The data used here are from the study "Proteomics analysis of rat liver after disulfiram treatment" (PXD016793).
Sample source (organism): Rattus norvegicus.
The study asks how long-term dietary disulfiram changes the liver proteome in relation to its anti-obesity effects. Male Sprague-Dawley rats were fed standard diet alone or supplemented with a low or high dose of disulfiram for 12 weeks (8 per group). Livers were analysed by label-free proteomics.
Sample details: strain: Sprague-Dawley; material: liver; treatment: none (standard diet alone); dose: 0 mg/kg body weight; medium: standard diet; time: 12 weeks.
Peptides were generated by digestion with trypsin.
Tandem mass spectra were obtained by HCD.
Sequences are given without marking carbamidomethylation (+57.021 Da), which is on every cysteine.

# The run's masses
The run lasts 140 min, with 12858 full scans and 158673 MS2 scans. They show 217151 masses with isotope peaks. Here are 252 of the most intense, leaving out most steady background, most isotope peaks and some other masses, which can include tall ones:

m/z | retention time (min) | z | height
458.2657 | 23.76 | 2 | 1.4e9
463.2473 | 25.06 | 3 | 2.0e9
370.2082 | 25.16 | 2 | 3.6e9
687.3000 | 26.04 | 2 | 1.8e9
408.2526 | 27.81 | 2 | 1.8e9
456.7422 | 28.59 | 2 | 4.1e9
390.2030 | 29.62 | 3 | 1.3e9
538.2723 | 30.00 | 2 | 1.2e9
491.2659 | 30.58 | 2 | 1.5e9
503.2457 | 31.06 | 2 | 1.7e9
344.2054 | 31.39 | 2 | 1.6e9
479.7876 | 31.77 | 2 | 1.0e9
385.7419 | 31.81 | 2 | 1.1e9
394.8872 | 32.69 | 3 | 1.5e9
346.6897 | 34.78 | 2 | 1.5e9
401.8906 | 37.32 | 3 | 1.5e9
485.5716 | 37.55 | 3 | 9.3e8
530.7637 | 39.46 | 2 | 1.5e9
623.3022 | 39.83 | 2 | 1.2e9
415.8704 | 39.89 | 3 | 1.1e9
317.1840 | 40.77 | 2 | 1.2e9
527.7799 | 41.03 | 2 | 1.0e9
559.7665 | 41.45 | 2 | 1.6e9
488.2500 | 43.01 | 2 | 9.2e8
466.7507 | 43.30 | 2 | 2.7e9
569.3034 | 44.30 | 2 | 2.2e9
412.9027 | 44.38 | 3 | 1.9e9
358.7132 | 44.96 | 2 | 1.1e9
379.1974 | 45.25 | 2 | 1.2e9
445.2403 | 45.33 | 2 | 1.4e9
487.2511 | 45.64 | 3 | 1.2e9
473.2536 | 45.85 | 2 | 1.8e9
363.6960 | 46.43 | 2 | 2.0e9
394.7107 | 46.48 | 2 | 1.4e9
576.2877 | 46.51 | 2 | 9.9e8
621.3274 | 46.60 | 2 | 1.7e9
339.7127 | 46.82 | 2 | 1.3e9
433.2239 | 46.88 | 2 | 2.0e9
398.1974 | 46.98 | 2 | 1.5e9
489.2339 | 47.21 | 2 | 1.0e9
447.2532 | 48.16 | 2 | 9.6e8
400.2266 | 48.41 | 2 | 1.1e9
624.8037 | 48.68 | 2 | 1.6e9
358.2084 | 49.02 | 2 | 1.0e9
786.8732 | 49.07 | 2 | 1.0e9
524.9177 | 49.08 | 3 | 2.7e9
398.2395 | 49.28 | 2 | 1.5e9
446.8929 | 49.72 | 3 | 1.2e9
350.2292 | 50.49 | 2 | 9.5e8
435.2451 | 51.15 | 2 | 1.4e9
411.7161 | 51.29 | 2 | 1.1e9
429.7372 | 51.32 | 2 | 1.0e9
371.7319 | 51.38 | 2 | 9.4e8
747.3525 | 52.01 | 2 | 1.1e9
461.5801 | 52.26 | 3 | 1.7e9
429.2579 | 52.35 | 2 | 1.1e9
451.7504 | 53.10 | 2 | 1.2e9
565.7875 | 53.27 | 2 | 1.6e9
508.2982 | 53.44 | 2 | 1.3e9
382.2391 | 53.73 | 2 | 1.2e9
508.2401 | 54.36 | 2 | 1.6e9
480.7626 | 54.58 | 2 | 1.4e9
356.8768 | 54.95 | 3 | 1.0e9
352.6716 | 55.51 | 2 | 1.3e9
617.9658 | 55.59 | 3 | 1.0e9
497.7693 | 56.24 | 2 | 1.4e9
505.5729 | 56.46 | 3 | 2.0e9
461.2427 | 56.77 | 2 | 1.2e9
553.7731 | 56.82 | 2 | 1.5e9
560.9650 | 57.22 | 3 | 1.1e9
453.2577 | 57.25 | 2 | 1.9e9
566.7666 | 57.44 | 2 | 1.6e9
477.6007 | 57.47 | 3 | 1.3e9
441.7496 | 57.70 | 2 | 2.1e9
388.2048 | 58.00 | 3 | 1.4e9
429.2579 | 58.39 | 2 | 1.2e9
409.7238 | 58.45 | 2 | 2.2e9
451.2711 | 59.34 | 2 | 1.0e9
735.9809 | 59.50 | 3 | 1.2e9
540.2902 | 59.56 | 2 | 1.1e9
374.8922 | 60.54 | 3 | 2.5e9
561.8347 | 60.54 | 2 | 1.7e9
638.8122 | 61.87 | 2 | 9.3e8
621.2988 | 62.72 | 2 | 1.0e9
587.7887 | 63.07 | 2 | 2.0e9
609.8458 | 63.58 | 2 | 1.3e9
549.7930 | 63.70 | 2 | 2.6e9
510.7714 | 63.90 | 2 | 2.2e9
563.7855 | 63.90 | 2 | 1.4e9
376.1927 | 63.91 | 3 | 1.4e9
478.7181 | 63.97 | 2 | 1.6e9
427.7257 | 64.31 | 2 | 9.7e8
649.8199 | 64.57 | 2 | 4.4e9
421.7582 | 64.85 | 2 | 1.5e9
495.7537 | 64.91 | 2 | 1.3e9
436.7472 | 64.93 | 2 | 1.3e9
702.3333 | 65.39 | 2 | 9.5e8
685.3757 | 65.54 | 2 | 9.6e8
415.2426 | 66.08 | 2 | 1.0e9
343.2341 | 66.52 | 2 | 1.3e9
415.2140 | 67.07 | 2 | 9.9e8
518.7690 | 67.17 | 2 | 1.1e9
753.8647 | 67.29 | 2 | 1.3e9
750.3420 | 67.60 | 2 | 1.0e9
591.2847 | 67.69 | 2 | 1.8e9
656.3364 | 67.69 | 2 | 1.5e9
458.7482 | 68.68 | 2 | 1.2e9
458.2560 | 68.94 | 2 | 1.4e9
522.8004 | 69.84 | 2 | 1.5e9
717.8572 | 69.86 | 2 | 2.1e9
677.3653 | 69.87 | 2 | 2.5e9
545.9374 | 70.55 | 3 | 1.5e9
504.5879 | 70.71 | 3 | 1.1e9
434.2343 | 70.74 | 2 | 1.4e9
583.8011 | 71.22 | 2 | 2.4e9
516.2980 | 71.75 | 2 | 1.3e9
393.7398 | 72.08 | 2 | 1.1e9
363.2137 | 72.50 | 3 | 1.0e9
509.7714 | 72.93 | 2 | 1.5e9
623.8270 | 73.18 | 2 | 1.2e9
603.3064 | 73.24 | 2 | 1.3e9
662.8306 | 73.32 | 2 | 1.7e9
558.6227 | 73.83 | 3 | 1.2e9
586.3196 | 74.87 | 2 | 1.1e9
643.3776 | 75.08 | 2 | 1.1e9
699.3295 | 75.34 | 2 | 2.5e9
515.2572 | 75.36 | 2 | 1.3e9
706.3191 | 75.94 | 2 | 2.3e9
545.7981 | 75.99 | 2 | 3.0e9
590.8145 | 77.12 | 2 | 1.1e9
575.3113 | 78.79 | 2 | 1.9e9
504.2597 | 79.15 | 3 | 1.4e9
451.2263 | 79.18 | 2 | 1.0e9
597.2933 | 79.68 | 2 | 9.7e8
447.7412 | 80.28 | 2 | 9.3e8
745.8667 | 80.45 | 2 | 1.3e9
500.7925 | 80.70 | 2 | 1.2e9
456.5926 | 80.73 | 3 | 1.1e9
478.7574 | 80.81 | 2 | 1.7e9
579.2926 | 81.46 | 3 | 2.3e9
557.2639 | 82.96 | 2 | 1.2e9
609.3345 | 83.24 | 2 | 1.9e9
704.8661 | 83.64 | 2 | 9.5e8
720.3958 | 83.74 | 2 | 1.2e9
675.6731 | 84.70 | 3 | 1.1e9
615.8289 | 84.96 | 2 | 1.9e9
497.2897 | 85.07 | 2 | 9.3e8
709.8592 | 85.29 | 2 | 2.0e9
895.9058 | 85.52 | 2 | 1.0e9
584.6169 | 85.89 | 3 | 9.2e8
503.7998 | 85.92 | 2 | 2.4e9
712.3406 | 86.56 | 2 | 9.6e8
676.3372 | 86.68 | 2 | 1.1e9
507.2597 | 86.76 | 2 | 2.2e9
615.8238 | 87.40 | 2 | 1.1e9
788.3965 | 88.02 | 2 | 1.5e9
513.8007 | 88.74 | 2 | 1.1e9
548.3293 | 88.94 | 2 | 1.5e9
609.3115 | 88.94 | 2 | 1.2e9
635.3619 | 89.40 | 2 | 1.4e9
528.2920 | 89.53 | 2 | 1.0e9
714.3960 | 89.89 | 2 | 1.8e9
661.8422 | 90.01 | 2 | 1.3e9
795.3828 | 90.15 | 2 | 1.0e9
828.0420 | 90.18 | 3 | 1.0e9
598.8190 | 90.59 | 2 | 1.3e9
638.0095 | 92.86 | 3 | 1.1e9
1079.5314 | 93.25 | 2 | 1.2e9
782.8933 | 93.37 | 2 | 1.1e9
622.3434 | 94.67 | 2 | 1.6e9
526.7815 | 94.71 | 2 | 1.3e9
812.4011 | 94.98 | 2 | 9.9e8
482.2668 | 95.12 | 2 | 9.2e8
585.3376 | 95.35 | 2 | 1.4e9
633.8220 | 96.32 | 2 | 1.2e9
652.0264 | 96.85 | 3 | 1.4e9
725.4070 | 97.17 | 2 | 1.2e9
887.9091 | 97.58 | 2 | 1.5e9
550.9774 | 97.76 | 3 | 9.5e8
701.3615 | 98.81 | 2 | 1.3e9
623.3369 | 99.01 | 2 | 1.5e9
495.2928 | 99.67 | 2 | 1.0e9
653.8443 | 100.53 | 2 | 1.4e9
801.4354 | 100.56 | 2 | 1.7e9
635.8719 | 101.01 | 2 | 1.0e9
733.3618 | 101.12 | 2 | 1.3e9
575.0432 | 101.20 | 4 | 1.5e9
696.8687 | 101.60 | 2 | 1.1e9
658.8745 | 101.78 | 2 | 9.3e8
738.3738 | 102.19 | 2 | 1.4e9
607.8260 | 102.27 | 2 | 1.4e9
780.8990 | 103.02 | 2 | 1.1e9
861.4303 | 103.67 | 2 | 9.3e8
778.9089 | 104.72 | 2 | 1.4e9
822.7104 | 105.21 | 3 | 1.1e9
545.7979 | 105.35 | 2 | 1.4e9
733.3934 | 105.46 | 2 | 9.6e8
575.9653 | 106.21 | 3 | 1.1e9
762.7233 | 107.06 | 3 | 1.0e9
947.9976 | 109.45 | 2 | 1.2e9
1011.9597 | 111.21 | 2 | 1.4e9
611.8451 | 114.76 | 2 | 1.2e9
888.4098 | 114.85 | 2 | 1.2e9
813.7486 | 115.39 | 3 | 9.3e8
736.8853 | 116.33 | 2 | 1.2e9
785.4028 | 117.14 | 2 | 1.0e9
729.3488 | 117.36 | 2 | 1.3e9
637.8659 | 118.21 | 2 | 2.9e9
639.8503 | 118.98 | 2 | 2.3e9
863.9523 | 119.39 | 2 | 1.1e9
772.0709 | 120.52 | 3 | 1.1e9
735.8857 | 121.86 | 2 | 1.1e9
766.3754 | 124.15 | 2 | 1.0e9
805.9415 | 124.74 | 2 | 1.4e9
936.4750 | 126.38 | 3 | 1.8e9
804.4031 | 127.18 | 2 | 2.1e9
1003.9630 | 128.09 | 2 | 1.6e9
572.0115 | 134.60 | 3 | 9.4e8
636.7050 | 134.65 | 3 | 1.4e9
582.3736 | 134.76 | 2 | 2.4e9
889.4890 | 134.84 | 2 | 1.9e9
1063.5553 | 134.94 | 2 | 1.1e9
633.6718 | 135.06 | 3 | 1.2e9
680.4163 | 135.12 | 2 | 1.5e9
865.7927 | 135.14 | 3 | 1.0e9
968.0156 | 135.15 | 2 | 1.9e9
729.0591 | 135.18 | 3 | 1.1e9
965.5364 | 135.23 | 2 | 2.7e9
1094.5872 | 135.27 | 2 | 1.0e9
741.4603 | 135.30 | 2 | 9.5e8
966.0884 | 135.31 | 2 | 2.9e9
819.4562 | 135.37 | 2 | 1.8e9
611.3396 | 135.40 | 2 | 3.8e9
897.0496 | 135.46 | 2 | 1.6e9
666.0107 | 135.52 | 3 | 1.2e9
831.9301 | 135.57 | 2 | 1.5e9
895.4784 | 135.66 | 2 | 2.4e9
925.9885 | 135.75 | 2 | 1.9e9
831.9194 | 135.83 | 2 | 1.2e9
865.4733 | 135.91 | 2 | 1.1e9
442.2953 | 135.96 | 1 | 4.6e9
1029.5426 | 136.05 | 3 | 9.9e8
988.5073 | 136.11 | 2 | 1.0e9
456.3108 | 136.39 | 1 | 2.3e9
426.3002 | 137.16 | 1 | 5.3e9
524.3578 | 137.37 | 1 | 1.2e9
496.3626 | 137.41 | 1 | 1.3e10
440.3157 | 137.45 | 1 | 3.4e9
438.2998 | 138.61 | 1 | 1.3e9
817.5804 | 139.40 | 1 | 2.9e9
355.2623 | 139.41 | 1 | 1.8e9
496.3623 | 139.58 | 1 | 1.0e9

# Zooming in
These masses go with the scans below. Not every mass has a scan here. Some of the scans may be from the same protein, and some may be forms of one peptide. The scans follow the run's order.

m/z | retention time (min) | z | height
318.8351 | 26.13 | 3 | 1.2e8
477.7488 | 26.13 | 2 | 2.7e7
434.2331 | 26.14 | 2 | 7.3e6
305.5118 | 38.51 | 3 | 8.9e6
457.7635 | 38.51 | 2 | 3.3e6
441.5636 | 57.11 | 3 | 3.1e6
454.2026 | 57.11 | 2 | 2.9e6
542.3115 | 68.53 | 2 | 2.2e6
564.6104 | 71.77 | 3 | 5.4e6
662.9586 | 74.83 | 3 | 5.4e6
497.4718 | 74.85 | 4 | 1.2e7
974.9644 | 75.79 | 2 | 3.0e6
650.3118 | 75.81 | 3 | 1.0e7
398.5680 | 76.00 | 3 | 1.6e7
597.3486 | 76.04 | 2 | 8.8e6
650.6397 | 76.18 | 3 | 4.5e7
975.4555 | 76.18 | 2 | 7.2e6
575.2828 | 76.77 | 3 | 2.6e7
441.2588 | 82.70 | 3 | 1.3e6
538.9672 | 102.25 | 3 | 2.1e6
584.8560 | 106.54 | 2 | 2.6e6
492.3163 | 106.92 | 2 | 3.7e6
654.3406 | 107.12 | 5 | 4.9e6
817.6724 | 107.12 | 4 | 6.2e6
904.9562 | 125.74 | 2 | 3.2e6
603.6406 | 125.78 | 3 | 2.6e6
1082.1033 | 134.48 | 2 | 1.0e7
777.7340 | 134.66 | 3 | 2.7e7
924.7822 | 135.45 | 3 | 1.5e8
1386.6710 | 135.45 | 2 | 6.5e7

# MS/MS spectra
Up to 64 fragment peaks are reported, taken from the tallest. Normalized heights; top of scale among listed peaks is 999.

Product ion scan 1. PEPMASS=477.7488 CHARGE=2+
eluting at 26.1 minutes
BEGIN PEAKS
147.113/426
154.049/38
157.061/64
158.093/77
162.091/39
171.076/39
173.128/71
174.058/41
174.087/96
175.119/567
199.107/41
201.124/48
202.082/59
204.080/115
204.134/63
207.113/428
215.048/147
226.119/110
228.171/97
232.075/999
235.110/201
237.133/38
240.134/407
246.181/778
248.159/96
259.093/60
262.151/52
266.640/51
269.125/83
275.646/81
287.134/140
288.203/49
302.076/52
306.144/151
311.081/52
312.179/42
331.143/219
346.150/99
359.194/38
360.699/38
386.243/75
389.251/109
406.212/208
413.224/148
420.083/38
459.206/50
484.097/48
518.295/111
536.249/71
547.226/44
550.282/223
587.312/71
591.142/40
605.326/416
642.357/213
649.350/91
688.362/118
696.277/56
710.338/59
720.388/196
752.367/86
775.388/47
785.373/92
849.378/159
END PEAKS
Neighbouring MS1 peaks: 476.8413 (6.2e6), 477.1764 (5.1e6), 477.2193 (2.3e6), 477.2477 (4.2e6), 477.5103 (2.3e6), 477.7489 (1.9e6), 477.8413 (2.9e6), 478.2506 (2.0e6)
Proposed peptide: SFAVHTHR, probability 99%
Fragment annotation: [(175.119, "y1"), (312.179, "y2"), (413.224, "y3"), (550.282, "y4"), (275.646, "y4^2+"), (649.350, "y5"), (720.388, "y6"), (360.699, "y6^2+"), (235.110, "b2"), (306.144, "b3"), (158.093, "y1-17"), (266.640, "y4-18^2+"), (207.113, "a2")]

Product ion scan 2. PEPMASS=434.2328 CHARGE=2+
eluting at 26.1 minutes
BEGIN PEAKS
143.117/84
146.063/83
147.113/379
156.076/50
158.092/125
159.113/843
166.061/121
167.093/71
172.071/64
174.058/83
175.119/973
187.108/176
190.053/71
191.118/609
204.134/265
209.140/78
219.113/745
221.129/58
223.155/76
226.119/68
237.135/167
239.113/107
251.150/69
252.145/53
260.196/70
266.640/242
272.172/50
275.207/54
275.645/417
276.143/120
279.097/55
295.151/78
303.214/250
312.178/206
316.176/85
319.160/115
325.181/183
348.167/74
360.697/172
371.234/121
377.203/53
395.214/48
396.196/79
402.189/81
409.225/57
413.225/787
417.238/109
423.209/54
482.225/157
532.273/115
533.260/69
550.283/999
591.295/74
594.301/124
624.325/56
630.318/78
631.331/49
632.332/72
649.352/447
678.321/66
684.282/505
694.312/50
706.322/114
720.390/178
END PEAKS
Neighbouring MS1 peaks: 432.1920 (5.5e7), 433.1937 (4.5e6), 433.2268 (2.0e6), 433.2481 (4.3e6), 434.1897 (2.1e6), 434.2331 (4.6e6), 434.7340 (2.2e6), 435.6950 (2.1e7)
Compared with scan 1, this peptide measures about 87.03 Da lighter. The two peak together, so the shorter may have broken off the longer in the ion source. The peaks in common include scan 1's y1, y2, y3, y4, y4^2+, y5, y6 and y6^2+. Shifted by that mass: scan 1's b3 to 219.113 (b2 here).
Proposed peptide: FAVHTHR, probability 99%
Fragment annotation: [(175.119, "y1"), (312.178, "y2"), (413.225, "y3"), (550.283, "y4"), (275.645, "y4^2+"), (649.352, "y5"), (325.181, "y5^2+"), (720.390, "y6"), (360.697, "y6^2+"), (219.113, "b2"), (158.092, "y1-17"), (295.151, "y2-17"), (395.214, "y3-18"), (396.196, "y3-17"), (532.273, "y4-18"), (533.260, "y4-17"), (266.640, "y4-18^2+"), (632.332, "y5-17"), (316.176, "y5-18^2+"), (191.118, "a2"), (209.140, "internal-VH-28"), (237.135, "internal-VH"), (239.113, "internal-HT")]

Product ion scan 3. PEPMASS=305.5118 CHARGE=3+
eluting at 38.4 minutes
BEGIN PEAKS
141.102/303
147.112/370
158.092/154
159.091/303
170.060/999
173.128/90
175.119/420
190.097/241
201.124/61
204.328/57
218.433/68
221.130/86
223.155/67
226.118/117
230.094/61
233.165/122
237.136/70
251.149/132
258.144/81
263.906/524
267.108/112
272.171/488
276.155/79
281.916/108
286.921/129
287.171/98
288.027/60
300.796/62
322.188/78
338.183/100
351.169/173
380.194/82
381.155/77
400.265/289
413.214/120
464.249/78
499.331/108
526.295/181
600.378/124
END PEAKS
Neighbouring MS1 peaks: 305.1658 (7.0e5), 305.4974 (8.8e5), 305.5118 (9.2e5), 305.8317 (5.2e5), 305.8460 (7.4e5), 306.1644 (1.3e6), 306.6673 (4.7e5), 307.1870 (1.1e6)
Proposed peptide: WGATVKPR, probability 99%
Fragment annotation: [(175.119, "y1"), (272.171, "y2"), (400.265, "y3"), (499.331, "y4"), (600.378, "y5"), (322.188, "b6^2+"), (158.092, "y1-17"), (159.091, "Imm-W")]

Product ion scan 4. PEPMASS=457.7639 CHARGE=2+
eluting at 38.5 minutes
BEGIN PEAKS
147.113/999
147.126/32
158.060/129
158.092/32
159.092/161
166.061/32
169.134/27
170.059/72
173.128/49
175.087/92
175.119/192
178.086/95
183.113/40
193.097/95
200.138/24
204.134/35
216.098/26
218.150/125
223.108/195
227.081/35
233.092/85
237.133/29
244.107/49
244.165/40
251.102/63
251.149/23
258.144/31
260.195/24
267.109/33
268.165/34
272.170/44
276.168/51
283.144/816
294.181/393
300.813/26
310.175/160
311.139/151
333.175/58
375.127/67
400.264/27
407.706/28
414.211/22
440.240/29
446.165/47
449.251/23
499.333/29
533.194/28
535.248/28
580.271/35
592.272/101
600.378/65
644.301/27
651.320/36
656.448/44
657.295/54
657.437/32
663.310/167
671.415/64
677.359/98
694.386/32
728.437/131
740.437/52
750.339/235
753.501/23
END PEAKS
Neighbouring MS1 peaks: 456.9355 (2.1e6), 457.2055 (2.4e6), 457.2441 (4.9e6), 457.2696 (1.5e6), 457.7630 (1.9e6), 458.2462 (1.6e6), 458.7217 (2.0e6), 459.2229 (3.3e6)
Same neutral mass as scan 3, at another charge and at about the same time. The peaks in common include that scan's y1, y2, y3, y4 and y5.
Proposed peptide: WGATVKPR, probability 90%
Fragment annotation: [(175.119, "y1"), (272.170, "y2"), (400.264, "y3"), (499.333, "y4"), (600.378, "y5"), (671.415, "y6"), (728.437, "y7"), (244.107, "b2"), (158.092, "y1-17"), (449.251, "prec-17^2+"), (159.092, "Imm-W")]

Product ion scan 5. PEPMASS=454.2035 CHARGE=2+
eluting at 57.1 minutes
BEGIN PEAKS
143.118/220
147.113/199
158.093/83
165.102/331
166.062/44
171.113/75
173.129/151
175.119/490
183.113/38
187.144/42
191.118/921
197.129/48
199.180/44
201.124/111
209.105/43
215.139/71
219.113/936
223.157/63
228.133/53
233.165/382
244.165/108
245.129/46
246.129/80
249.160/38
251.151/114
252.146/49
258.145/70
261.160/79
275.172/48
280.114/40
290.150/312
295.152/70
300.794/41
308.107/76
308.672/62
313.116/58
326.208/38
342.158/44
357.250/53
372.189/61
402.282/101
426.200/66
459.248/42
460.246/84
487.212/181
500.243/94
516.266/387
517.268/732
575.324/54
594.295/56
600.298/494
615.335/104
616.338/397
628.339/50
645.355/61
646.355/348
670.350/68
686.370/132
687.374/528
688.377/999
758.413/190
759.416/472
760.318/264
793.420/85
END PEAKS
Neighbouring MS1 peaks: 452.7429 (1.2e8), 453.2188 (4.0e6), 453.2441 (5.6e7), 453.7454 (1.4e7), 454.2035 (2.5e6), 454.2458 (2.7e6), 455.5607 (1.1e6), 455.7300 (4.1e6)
Proposed peptide: FCLDN[-17.0265]GAK, probability 35%; else another sequence or form, probability 65%
Fragment annotation: [(147.113, "y1"), (275.172, "y3"), (372.189, "y4"), (487.212, "y5"), (600.298, "y6"), (760.318, "y7"), (308.107, "b2"), (201.124, "y2-17"), (258.145, "y3-17"), (280.114, "a2")]

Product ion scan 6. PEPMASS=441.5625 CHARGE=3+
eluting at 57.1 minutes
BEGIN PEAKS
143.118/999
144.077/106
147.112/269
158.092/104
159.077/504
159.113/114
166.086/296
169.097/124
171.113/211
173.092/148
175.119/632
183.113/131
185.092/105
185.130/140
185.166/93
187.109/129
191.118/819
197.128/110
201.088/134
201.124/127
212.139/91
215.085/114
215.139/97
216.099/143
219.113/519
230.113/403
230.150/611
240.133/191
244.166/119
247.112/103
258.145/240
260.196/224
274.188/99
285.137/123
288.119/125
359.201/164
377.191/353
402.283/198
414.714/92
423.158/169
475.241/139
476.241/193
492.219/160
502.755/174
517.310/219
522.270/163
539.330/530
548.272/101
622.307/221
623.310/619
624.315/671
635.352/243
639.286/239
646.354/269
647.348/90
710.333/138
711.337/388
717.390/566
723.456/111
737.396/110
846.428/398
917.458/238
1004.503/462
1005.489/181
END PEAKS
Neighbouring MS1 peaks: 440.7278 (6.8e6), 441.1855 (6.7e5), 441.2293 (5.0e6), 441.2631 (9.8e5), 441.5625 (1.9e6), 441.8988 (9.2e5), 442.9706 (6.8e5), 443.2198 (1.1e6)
Proposed peptide: FAVSAEAEDKVR picked at isotope +1, probability 99%
Fragment annotation: [(175.119, "y1"), (274.188, "y2"), (402.283, "y3"), (517.310, "y4"), (646.354, "y5"), (717.390, "y6"), (359.201, "y6^2+"), (846.428, "y7"), (1004.503, "y9"), (502.755, "y9^2+"), (219.113, "b2"), (158.092, "y1-17"), (414.714, "y7-18^2+"), (191.118, "a2"), (240.133, "internal-AVS-18"), (258.145, "internal-AVS"), (288.119, "internal-SAE")]

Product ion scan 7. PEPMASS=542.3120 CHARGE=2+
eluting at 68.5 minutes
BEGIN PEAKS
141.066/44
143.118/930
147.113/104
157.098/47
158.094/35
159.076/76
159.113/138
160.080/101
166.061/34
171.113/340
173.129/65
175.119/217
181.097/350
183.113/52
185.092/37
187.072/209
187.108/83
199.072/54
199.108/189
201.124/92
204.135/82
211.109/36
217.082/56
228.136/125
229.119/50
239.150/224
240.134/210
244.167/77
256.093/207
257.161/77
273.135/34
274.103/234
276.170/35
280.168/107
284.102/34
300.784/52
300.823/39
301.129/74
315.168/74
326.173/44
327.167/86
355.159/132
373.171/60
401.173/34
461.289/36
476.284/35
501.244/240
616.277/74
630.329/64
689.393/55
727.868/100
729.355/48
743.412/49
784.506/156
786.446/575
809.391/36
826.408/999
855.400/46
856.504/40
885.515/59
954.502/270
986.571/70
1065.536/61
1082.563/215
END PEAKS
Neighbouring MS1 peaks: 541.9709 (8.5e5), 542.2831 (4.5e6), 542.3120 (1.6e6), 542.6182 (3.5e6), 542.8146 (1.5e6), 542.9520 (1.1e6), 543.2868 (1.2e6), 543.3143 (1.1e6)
Proposed peptide: PTVPNVTVTR, probability 99%
Fragment annotation: [(175.119, "y1"), (276.170, "y2"), (476.284, "y4"), (689.393, "y6"), (786.446, "y7"), (885.515, "y8"), (986.571, "y9"), (199.108, "b2"), (158.094, "y1-17"), (181.097, "b2-18"), (280.168, "b3-18"), (171.113, "a2"), (315.168, "internal-NVT")]

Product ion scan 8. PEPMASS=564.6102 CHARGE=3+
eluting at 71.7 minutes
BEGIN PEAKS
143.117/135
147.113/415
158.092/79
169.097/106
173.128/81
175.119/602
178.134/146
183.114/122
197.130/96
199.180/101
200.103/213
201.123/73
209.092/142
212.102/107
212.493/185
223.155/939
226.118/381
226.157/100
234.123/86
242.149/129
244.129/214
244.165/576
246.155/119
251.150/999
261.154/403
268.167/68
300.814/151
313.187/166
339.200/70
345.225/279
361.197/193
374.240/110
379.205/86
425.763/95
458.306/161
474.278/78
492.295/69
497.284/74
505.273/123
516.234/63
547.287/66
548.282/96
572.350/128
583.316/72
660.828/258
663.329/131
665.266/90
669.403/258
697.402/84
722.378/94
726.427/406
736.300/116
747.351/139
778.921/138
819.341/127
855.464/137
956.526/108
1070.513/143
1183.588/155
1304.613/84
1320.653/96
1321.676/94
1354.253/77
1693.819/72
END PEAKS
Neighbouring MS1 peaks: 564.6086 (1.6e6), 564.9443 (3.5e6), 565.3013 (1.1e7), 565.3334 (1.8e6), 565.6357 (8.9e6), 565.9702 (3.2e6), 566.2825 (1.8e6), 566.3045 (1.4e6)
Proposed peptide: KDNCFATEGPNLVAR, probability 99%
Fragment annotation: [(175.119, "y1"), (246.155, "y2"), (345.225, "y3"), (458.306, "y4"), (572.350, "y5"), (669.403, "y6"), (726.427, "y7"), (855.464, "y8"), (956.526, "y9"), (244.129, "b2"), (665.266, "b5"), (736.300, "b6"), (158.092, "y1-17"), (505.273, "y10-18^2+"), (226.118, "b2-18"), (819.341, "b7-18")]

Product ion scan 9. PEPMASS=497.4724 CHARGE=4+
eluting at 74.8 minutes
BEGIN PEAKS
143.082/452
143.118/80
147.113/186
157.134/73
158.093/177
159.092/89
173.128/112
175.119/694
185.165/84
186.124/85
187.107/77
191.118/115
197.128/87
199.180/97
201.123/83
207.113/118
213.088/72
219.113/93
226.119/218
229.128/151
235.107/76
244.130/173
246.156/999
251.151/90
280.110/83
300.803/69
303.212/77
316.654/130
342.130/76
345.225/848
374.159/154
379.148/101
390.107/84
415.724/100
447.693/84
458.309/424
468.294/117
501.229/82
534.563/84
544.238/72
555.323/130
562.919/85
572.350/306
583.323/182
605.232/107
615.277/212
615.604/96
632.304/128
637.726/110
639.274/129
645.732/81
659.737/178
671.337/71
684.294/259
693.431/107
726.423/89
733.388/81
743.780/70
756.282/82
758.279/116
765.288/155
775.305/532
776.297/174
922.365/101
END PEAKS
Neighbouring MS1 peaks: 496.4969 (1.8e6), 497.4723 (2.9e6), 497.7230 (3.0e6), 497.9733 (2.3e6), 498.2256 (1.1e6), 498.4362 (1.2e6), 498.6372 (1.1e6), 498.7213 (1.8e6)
Relative to scan 8, the neutral mass is about 295.05 Da heavier. Shared peaks include scan 8's y1, y2, y3, y4, y5 and y7.
Proposed peptide: AADKDNCFATEGPNLVAR with a calcium ion in place of two protons (+37.947 Da) (unlocalised), probability 90%
Fragment annotation: [(175.119, "y1"), (246.156, "y2"), (345.225, "y3"), (458.309, "y4"), (572.350, "y5"), (726.423, "y7"), (615.604, "y16^3+"), (639.274, "y17^3+"), (143.082, "b2"), (501.229, "b5"), (615.277, "b6"), (775.305, "b7"), (922.365, "b8"), (659.737, "b12^2+"), (765.288, "b14^2+"), (158.093, "y1-17"), (229.128, "y2-17"), (555.323, "y5-17"), (758.279, "b7-17"), (379.148, "b7-18^2+"), (756.282, "b14-18^2+"), (191.118, "internal-FA-28"), (219.113, "internal-FA"), (244.130, "internal-DK"), (390.107, "internal-DNC")]

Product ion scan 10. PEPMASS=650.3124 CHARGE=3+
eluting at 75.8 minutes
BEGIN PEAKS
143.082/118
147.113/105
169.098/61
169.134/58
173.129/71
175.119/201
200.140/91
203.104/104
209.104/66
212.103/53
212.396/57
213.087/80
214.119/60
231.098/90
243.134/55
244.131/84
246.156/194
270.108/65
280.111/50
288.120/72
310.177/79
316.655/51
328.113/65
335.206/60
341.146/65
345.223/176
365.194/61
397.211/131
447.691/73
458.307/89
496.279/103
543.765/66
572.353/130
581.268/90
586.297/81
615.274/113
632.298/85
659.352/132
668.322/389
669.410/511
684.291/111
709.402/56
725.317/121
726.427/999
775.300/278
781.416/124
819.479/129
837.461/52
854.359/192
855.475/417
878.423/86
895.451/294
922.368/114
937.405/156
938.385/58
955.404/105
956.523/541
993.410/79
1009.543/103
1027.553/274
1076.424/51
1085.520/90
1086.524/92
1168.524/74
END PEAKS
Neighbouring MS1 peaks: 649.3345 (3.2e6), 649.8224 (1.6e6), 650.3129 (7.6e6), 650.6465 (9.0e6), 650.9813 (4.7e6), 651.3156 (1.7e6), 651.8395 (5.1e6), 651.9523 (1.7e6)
Compared with scan 9, the neutral mass is about 37.95 Da lighter. Recurring here: that scan's b7, b8, y1, y2, y3, y4, y5 and y7.
Proposed peptide: AADKDNCFATEGPNLVAR, probability 99%
Fragment annotation: [(175.119, "y1"), (246.156, "y2"), (345.223, "y3"), (458.307, "y4"), (572.353, "y5"), (669.410, "y6"), (335.206, "y6^2+"), (726.427, "y7"), (855.475, "y8"), (956.523, "y9"), (1027.553, "y10"), (143.082, "b2"), (615.274, "b6"), (775.300, "b7"), (922.368, "b8"), (993.410, "b9"), (709.402, "y7-17"), (837.461, "y8-18"), (1009.543, "y10-18"), (203.104, "internal-TE-28"), (212.103, "internal-PN"), (213.087, "internal-TE-18"), (231.098, "internal-TE"), (244.131, "internal-DK"), (270.108, "internal-TEG-18"), (288.120, "internal-TEG")]

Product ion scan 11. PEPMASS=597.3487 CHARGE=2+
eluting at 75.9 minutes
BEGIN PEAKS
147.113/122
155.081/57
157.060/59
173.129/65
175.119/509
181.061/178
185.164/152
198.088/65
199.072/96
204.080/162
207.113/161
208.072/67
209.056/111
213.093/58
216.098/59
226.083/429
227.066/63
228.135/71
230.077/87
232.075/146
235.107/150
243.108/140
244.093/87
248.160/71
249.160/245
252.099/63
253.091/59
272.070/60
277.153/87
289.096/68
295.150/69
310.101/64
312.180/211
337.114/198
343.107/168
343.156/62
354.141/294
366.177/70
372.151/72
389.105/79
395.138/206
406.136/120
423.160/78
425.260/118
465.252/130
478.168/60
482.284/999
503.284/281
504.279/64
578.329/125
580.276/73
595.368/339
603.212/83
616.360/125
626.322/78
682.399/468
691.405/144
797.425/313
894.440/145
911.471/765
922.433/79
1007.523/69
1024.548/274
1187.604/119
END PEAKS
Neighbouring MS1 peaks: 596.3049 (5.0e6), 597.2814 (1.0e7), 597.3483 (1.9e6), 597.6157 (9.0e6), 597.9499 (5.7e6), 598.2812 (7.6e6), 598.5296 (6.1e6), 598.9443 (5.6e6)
Proposed peptide: VLDHLIPGTTK, probability 90%
Fragment annotation: [(147.113, "y1"), (248.160, "y2"), (503.284, "y5"), (616.360, "y6"), (465.252, "b4"), (578.329, "b5"), (691.405, "b6"), (185.164, "a2")]

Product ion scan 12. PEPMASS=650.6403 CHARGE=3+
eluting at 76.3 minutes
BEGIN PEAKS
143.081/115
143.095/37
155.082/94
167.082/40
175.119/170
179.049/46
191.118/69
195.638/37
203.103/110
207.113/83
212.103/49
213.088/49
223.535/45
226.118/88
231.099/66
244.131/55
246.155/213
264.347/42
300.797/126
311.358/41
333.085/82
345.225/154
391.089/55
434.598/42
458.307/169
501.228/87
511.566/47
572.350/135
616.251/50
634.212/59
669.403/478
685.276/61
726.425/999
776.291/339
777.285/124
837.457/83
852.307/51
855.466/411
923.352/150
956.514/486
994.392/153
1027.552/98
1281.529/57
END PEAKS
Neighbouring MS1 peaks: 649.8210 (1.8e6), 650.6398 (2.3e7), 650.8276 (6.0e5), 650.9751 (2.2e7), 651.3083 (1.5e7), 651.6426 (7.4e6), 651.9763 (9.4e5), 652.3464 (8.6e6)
Compared with scan 10, this peptide measures about 0.98 Da heavier. The peaks in common include that scan's y3, y4, y5, y6, y7, y8, y9 and y10. Moved by the same mass: scan 10's b6 to 616.251, b7 to 776.291, b8 to 923.352, b9 to 994.392.
Proposed peptide: AADKDN[+0.9840]CFATEGPNLVAR, probability 99%
Fragment annotation: [(175.119, "y1"), (246.155, "y2"), (345.225, "y3"), (458.307, "y4"), (572.350, "y5"), (669.403, "y6"), (726.425, "y7"), (855.466, "y8"), (956.514, "y9"), (1027.552, "y10"), (143.081, "b2"), (501.228, "b5"), (616.251, "b6"), (776.291, "b7"), (923.352, "b8"), (994.392, "b9"), (837.457, "y8-18"), (155.082, "internal-GP"), (203.103, "internal-TE-28"), (212.103, "internal-PN"), (213.088, "internal-TE-18"), (231.099, "internal-TE"), (244.131, "internal-DK"), (391.089, "internal-DN[+0.9840]C")]

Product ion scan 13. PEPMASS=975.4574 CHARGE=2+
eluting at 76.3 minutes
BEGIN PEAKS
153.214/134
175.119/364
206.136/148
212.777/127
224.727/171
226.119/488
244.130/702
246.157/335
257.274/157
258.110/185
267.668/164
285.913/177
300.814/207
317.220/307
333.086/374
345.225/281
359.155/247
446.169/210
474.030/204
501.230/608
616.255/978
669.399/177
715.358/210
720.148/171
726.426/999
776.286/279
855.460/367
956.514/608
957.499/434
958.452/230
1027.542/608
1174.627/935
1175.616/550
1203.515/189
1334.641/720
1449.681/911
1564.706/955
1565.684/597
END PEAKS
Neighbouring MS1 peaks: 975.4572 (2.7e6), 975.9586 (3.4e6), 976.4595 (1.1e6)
The same neutral mass as scan 12, at another charge and at about the same time. Recurring here: that scan's y1, y2, y3, y6, y7, y8, y9 and y10.
Proposed peptide: AADKDN[+0.9840]CFATEGPNLVAR, probability 99%
Fragment annotation: [(175.119, "y1"), (246.157, "y2"), (345.225, "y3"), (669.399, "y6"), (726.426, "y7"), (855.460, "y8"), (956.514, "y9"), (1027.542, "y10"), (1174.627, "y11"), (1334.641, "y12"), (1449.681, "y13"), (1564.706, "y14"), (258.110, "b3"), (501.230, "b5"), (616.255, "b6"), (776.286, "b7"), (244.130, "internal-DK"), (359.155, "internal-DKD")]

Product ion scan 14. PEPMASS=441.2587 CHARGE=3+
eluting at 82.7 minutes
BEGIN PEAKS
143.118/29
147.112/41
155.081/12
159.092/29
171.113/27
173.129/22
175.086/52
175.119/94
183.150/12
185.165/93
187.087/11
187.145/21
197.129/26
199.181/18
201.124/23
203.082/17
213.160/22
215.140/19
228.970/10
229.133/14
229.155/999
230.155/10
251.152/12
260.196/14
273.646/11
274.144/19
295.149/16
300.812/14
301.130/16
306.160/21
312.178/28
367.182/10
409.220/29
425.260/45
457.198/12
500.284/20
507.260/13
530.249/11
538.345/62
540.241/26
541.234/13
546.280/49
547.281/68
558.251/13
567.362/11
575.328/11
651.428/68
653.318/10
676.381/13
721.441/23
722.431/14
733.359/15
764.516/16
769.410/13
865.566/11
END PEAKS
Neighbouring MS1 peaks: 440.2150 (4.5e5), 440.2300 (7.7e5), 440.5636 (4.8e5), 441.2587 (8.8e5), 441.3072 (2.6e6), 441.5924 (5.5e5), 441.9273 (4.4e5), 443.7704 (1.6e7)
Proposed peptide: PSGSQTLLLLHR, probability 99%
Fragment annotation: [(175.119, "y1"), (312.178, "y2"), (425.260, "y3"), (538.345, "y4"), (651.428, "y5"), (764.516, "y6"), (865.566, "y7"), (457.198, "b5"), (558.251, "b6"), (295.149, "y2-17"), (540.241, "b6-18"), (653.318, "b7-18")]

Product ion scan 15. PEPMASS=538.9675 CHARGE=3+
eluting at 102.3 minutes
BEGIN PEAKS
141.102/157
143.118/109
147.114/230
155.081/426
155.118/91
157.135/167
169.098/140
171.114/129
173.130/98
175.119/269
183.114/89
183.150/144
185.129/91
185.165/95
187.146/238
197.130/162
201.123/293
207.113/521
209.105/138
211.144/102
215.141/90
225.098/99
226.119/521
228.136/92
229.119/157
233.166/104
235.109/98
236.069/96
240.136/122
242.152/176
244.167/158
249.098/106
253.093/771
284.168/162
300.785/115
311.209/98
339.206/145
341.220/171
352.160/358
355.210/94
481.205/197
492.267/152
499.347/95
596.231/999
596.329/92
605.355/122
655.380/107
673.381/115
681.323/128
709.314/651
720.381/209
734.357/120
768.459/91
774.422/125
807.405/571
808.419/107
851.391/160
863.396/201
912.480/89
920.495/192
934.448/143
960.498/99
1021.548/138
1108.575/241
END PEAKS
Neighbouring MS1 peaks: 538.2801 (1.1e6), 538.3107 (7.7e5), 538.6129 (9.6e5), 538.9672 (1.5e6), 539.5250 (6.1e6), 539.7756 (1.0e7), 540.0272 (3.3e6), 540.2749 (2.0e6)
Proposed peptide: VADKIQLINNMLDK, probability 45%; else another sequence or form, probability 55%
Fragment annotation: [(147.114, "y1"), (734.357, "y6"), (171.114, "b2"), (655.380, "b6"), (768.459, "b7"), (143.118, "a2")]

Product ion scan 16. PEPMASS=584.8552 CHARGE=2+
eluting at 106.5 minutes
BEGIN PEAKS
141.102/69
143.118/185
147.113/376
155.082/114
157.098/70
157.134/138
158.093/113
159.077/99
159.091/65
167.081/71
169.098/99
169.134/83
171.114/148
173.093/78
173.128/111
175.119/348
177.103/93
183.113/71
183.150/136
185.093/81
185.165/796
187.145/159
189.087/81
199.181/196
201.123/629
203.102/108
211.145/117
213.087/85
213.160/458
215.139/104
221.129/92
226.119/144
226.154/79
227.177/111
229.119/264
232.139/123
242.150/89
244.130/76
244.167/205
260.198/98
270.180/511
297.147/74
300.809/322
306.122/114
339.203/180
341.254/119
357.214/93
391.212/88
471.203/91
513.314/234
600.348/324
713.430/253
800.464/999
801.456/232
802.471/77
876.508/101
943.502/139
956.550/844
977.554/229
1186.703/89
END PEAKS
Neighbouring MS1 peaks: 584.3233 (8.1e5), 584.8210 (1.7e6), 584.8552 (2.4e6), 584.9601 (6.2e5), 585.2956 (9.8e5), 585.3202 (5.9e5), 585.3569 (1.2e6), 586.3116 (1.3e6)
Proposed peptide: VLGVSLSPALGR, probability 99%
Fragment annotation: [(175.119, "y1"), (232.139, "y2"), (513.314, "y5"), (600.348, "y6"), (713.430, "y7"), (357.214, "y7^2+"), (800.464, "y8"), (956.550, "y10"), (213.160, "b2"), (270.180, "b3"), (158.093, "y1-17"), (185.165, "a2"), (141.102, "internal-PA-28"), (143.118, "internal-LG-28"), (157.098, "internal-GV"), (167.081, "internal-SP-18"), (169.098, "internal-PA"), (171.114, "internal-LG"), (173.128, "internal-SL-28"), (183.113, "internal-SL-18"), (185.093, "internal-SP"), (201.123, "internal-SL"), (226.119, "internal-GVS-18"), (242.150, "internal-ALG"), (244.130, "internal-GVS"), (339.203, "internal-PALG")]

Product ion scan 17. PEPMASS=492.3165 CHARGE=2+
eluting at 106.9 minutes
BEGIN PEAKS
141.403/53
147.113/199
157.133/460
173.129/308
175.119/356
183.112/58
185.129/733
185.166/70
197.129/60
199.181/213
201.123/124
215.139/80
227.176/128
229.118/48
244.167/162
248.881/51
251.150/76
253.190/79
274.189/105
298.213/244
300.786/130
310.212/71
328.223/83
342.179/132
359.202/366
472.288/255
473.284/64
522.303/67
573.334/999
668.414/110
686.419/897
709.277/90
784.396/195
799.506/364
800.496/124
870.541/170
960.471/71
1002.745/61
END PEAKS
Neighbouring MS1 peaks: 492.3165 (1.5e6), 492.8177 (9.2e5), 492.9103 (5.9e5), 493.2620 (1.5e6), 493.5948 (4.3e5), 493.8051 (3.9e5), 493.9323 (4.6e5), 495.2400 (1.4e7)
Proposed peptide: LAILTLPSR, probability 99%
Fragment annotation: [(175.119, "y1"), (359.202, "y3"), (472.288, "y4"), (573.334, "y5"), (686.419, "y6"), (799.506, "y7"), (870.541, "y8"), (185.129, "b2"), (298.213, "b3"), (342.179, "y3-17"), (668.414, "y6-18"), (157.133, "a2"), (197.129, "internal-LT-18"), (199.181, "internal-IL-28"), (215.139, "internal-LT"), (227.176, "internal-IL"), (310.212, "internal-ILT-18"), (328.223, "internal-ILT")]

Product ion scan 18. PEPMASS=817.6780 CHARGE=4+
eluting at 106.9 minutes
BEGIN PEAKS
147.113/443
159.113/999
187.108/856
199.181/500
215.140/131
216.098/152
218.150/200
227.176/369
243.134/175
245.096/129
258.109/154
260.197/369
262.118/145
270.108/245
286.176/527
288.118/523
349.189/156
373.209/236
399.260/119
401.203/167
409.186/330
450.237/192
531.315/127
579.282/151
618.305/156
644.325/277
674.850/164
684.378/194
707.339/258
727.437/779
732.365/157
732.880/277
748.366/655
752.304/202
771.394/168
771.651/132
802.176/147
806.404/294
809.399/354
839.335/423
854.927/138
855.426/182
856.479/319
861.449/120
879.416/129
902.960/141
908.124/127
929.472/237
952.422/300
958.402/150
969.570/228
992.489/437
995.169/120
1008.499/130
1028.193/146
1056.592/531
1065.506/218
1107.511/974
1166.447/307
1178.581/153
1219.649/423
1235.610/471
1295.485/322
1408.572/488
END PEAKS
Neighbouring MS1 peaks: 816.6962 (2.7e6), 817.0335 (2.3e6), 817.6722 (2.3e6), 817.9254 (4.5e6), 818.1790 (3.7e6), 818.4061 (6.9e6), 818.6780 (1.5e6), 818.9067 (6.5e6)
Proposed peptide: SVVLM[+15.9949]SHLGRPDGVPM[+15.9949]PDKYSLEPVAAELK, probability 90%
Fragment annotation: [(147.113, "y1"), (260.197, "y2"), (531.315, "y5"), (727.437, "y7"), (856.479, "y8"), (969.570, "y9"), (1056.592, "y10"), (1219.649, "y11"), (908.124, "y25^3+"), (187.108, "b2"), (286.176, "b3"), (399.260, "b4"), (732.880, "b14^2+"), (854.927, "b16^2+"), (159.113, "a2"), (270.108, "internal-PDG"), (855.426, "b16^2+ isotope")]
Probably co-isolated: ATDLKDWVQETMAK (2+), giving y2 218.150, b3 288.118, y3 349.189, b4 401.203, y4 450.237, y5 579.282, b6 644.325, y6 707.339, y7 806.404, b8 929.472, y8 992.489, y9 1107.511, y10 1235.610

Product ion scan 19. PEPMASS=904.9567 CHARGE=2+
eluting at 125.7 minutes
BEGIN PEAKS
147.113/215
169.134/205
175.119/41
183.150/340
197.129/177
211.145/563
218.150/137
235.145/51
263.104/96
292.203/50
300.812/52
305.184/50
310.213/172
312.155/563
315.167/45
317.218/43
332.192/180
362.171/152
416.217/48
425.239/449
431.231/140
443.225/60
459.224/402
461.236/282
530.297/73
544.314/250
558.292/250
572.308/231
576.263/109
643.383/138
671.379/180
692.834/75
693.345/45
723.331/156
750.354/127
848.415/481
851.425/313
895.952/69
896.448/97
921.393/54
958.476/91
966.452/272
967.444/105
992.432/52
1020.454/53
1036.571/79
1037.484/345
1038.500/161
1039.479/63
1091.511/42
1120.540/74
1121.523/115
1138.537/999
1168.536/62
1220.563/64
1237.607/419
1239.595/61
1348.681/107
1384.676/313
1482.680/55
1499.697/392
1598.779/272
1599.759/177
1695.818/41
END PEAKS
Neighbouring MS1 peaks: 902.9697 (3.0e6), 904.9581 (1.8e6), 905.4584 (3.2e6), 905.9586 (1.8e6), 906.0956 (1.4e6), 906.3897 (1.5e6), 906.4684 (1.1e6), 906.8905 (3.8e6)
Proposed peptide: LPVDFVTADKFDENAK, probability 99%
Fragment annotation: [(147.113, "y1"), (218.150, "y2"), (332.192, "y3"), (461.236, "y4"), (576.263, "y5"), (723.331, "y6"), (851.425, "y7"), (966.452, "y8"), (1037.484, "y9"), (1138.537, "y10"), (1237.607, "y11"), (1384.676, "y12"), (692.834, "y12^2+"), (1499.697, "y13"), (750.354, "y13^2+"), (1598.779, "y14"), (1695.818, "y15"), (848.415, "y15^2+"), (211.145, "b2"), (310.213, "b3"), (425.239, "b4"), (572.308, "b5"), (671.379, "b6"), (1348.681, "b12"), (315.167, "y3-17"), (443.225, "y4-18"), (1020.454, "y9-17"), (1482.680, "y13-17"), (292.203, "b3-18"), (183.150, "a2"), (544.314, "a5"), (643.383, "a6"), (895.952, "prec-18^2+"), (896.448, "prec-17^2+"), (169.134, "internal-PV-28"), (197.129, "internal-PV"), (263.104, "internal-DF"), (312.155, "internal-PVD"), (362.171, "internal-VDF"), (416.217, "internal-TADK"), (459.224, "internal-PVDF"), (558.292, "internal-PVDFV")]

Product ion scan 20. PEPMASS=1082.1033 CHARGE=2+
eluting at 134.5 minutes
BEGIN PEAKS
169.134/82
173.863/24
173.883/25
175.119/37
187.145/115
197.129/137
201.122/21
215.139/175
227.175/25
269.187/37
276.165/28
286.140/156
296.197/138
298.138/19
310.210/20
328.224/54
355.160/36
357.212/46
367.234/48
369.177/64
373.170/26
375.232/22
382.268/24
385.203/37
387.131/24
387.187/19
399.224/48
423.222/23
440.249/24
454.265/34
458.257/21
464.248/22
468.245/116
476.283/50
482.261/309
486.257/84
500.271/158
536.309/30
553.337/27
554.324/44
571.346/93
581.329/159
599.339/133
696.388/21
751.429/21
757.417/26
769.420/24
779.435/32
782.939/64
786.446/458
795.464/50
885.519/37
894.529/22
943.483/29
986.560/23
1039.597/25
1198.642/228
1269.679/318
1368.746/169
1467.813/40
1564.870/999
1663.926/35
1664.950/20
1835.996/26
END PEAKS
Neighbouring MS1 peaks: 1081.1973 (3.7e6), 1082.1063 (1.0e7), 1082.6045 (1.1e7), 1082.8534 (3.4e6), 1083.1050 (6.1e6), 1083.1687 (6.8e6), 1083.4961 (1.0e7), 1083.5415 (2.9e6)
Against scan 7, the neutral mass is about 1079.58 Da heavier. Shared peaks include scan 7's y1, y2, y4, y7, y8 and y9.
Proposed peptide: TLLGDVPVVADPTVPNVTVTR, probability 99%
Fragment annotation: [(175.119, "y1"), (276.165, "y2"), (375.232, "y3"), (476.283, "y4"), (786.446, "y7"), (885.519, "y8"), (986.560, "y9"), (1198.642, "y11"), (1269.679, "y12"), (1368.746, "y13"), (1467.813, "y14"), (1564.870, "y15"), (782.939, "y15^2+"), (1663.926, "y16"), (1835.996, "y18"), (215.139, "b2"), (328.224, "b3"), (500.271, "b5"), (599.339, "b6"), (696.388, "b7"), (795.464, "b8"), (894.529, "b9"), (769.420, "y7-17"), (197.129, "b2-18"), (310.210, "b3-18"), (367.234, "b4-18"), (482.261, "b5-18"), (581.329, "b6-18"), (187.145, "a2"), (571.346, "a6"), (201.122, "internal-TV"), (227.175, "internal-LL"), (286.140, "internal-LGD"), (296.197, "internal-VPV"), (369.177, "internal-GDVP"), (399.224, "internal-LLGD")]

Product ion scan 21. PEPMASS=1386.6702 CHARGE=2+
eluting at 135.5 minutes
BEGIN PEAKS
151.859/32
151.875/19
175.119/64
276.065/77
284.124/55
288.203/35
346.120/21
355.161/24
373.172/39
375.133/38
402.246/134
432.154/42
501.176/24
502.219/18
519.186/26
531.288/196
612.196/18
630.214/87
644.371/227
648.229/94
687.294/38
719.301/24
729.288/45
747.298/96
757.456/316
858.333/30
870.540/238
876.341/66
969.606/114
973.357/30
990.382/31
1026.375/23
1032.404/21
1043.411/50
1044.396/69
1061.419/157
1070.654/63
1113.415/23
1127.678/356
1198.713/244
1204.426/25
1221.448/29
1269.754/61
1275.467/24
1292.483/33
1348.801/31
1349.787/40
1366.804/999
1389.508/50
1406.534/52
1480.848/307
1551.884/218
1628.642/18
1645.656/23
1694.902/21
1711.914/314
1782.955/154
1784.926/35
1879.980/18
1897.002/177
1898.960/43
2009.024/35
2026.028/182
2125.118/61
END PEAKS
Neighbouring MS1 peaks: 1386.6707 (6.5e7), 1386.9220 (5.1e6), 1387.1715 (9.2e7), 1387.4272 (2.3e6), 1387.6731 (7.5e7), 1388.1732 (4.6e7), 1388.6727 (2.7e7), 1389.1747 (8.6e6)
Proposed peptide: DCVGSEVENACANPAAGTVILLENLR, probability 99%
Fragment annotation: [(175.119, "y1"), (288.203, "y2"), (402.246, "y3"), (531.288, "y4"), (644.371, "y5"), (757.456, "y6"), (870.540, "y7"), (969.606, "y8"), (1070.654, "y9"), (1127.678, "y10"), (1198.713, "y11"), (1269.754, "y12"), (1366.804, "y13"), (1480.848, "y14"), (1551.884, "y15"), (1711.914, "y16"), (1782.955, "y17"), (1897.002, "y18"), (2026.028, "y19"), (2125.118, "y20"), (276.065, "b2"), (375.133, "b3"), (432.154, "b4"), (519.186, "b5"), (648.229, "b6"), (747.298, "b7"), (876.341, "b8"), (990.382, "b9"), (1061.419, "b10"), (1221.448, "b11"), (1292.483, "b12"), (1406.534, "b13"), (1645.656, "b16"), (1348.801, "y13-18"), (1349.787, "y13-17"), (1694.902, "y16-17"), (1879.980, "y18-17"), (2009.024, "y19-17"), (501.176, "b5-18"), (630.214, "b6-18"), (729.288, "b7-18"), (858.333, "b8-18"), (973.357, "b9-17"), (1043.411, "b10-18"), (1044.396, "b10-17"), (1204.426, "b11-17"), (1275.467, "b12-17"), (1389.508, "b13-17"), (1628.642, "b16-17"), (719.301, "a7"), (346.120, "internal-NAC"), (373.172, "internal-VGSE")]

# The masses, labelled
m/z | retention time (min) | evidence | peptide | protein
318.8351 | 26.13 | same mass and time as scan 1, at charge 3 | SFAVHTHR | Aspartate dehydrogenase domain-containing protein (A6JAP0)
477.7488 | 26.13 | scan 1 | SFAVHTHR | Aspartate dehydrogenase domain-containing protein (A6JAP0)
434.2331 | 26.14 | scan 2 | FAVHTHR | Aspartate dehydrogenase domain-containing protein (A6JAP0)
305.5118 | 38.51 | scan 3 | WGATVKPR | Adtrp
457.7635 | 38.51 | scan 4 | WGATVKPR | Adtrp
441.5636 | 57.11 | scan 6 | FAVSAEAEDKVR picked at isotope +1 | Khnyn
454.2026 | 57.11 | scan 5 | FCLDN[-17.0265]GAK (only a guess) | Pgk1, if the peptide is right
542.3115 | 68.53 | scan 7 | PTVPNVTVTR | Arhgdib
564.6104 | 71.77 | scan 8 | KDNCFATEGPNLVAR | Alb
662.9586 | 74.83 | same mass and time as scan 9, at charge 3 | AADKDNCFATEGPNLVAR with a calcium ion in place of two protons (+37.947 Da) (unlocalised) | Alb
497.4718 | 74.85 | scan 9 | AADKDNCFATEGPNLVAR with a calcium ion in place of two protons (+37.947 Da); the site is not settled | Alb
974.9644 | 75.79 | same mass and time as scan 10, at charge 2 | AADKDNCFATEGPNLVAR | Alb
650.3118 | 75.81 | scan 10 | AADKDNCFATEGPNLVAR | Alb
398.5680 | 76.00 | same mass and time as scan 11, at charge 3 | VLDHLIPGTTK | Mpv17
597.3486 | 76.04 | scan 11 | VLDHLIPGTTK | Mpv17
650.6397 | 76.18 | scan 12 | AADKDN[+0.9840]CFATEGPNLVAR | Alb
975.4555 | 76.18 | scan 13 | AADKDN[+0.9840]CFATEGPNLVAR | Alb
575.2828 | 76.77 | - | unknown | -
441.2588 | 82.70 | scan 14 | PSGSQTLLLLHR | Gltpd2
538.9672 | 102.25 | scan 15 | VADKIQLINNMLDK (only a guess) | Pgk1, if the peptide is right
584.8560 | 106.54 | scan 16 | VLGVSLSPALGR | Gltpd2
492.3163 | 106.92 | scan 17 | LAILTLPSR | Gltpd2
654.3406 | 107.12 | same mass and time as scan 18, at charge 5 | SVVLM[+15.9949]SHLGRPDGVPM[+15.9949]PDKYSLEPVAAELK | Pgk1
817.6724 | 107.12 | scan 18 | SVVLM[+15.9949]SHLGRPDGVPM[+15.9949]PDKYSLEPVAAELK | Pgk1
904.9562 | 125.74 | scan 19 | LPVDFVTADKFDENAK | Pgk1
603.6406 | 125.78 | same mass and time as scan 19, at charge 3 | LPVDFVTADKFDENAK | Pgk1
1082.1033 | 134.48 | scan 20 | TLLGDVPVVADPTVPNVTVTR | Arhgdib
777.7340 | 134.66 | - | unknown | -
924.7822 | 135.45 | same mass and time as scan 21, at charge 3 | DCVGSEVENACANPAAGTVILLENLR | Pgk1
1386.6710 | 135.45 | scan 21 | DCVGSEVENACANPAAGTVILLENLR | Pgk1

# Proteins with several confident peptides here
- Scans 1 and 2: 2 peptides of Aspartate dehydrogenase domain-containing protein (rCG_54248, A6JAP0). These scans cover residues 243-250 of its 467 residues.
- Scans 7 and 20: 2 peptides of Rho GDP dissociation inhibitor beta (Arhgdib, A0A8I5ZXI2). These scans cover residues 93-113 of its 243 residues.
- Scans 8, 9, 10, 12 and 13: 2 peptides of Albumin (Alb, P02770). These scans cover residues 585-602 of its 608 residues.
- Scans 14, 16 and 17: 3 peptides of Glycolipid transfer protein domain containing 2 (Gltpd2, A0A8I5Y8A9). These scans cover residues 2-13, 215-226 and 274-282 of its 329 residues.
- Scans 18, 19 and 21: 3 peptides of Phosphoglycerate kinase 1 (Pgk1, P16617). These scans cover residues 57-86, 98-123 and 282-297 of its 417 residues. Scans 5 and 15 may belong here too.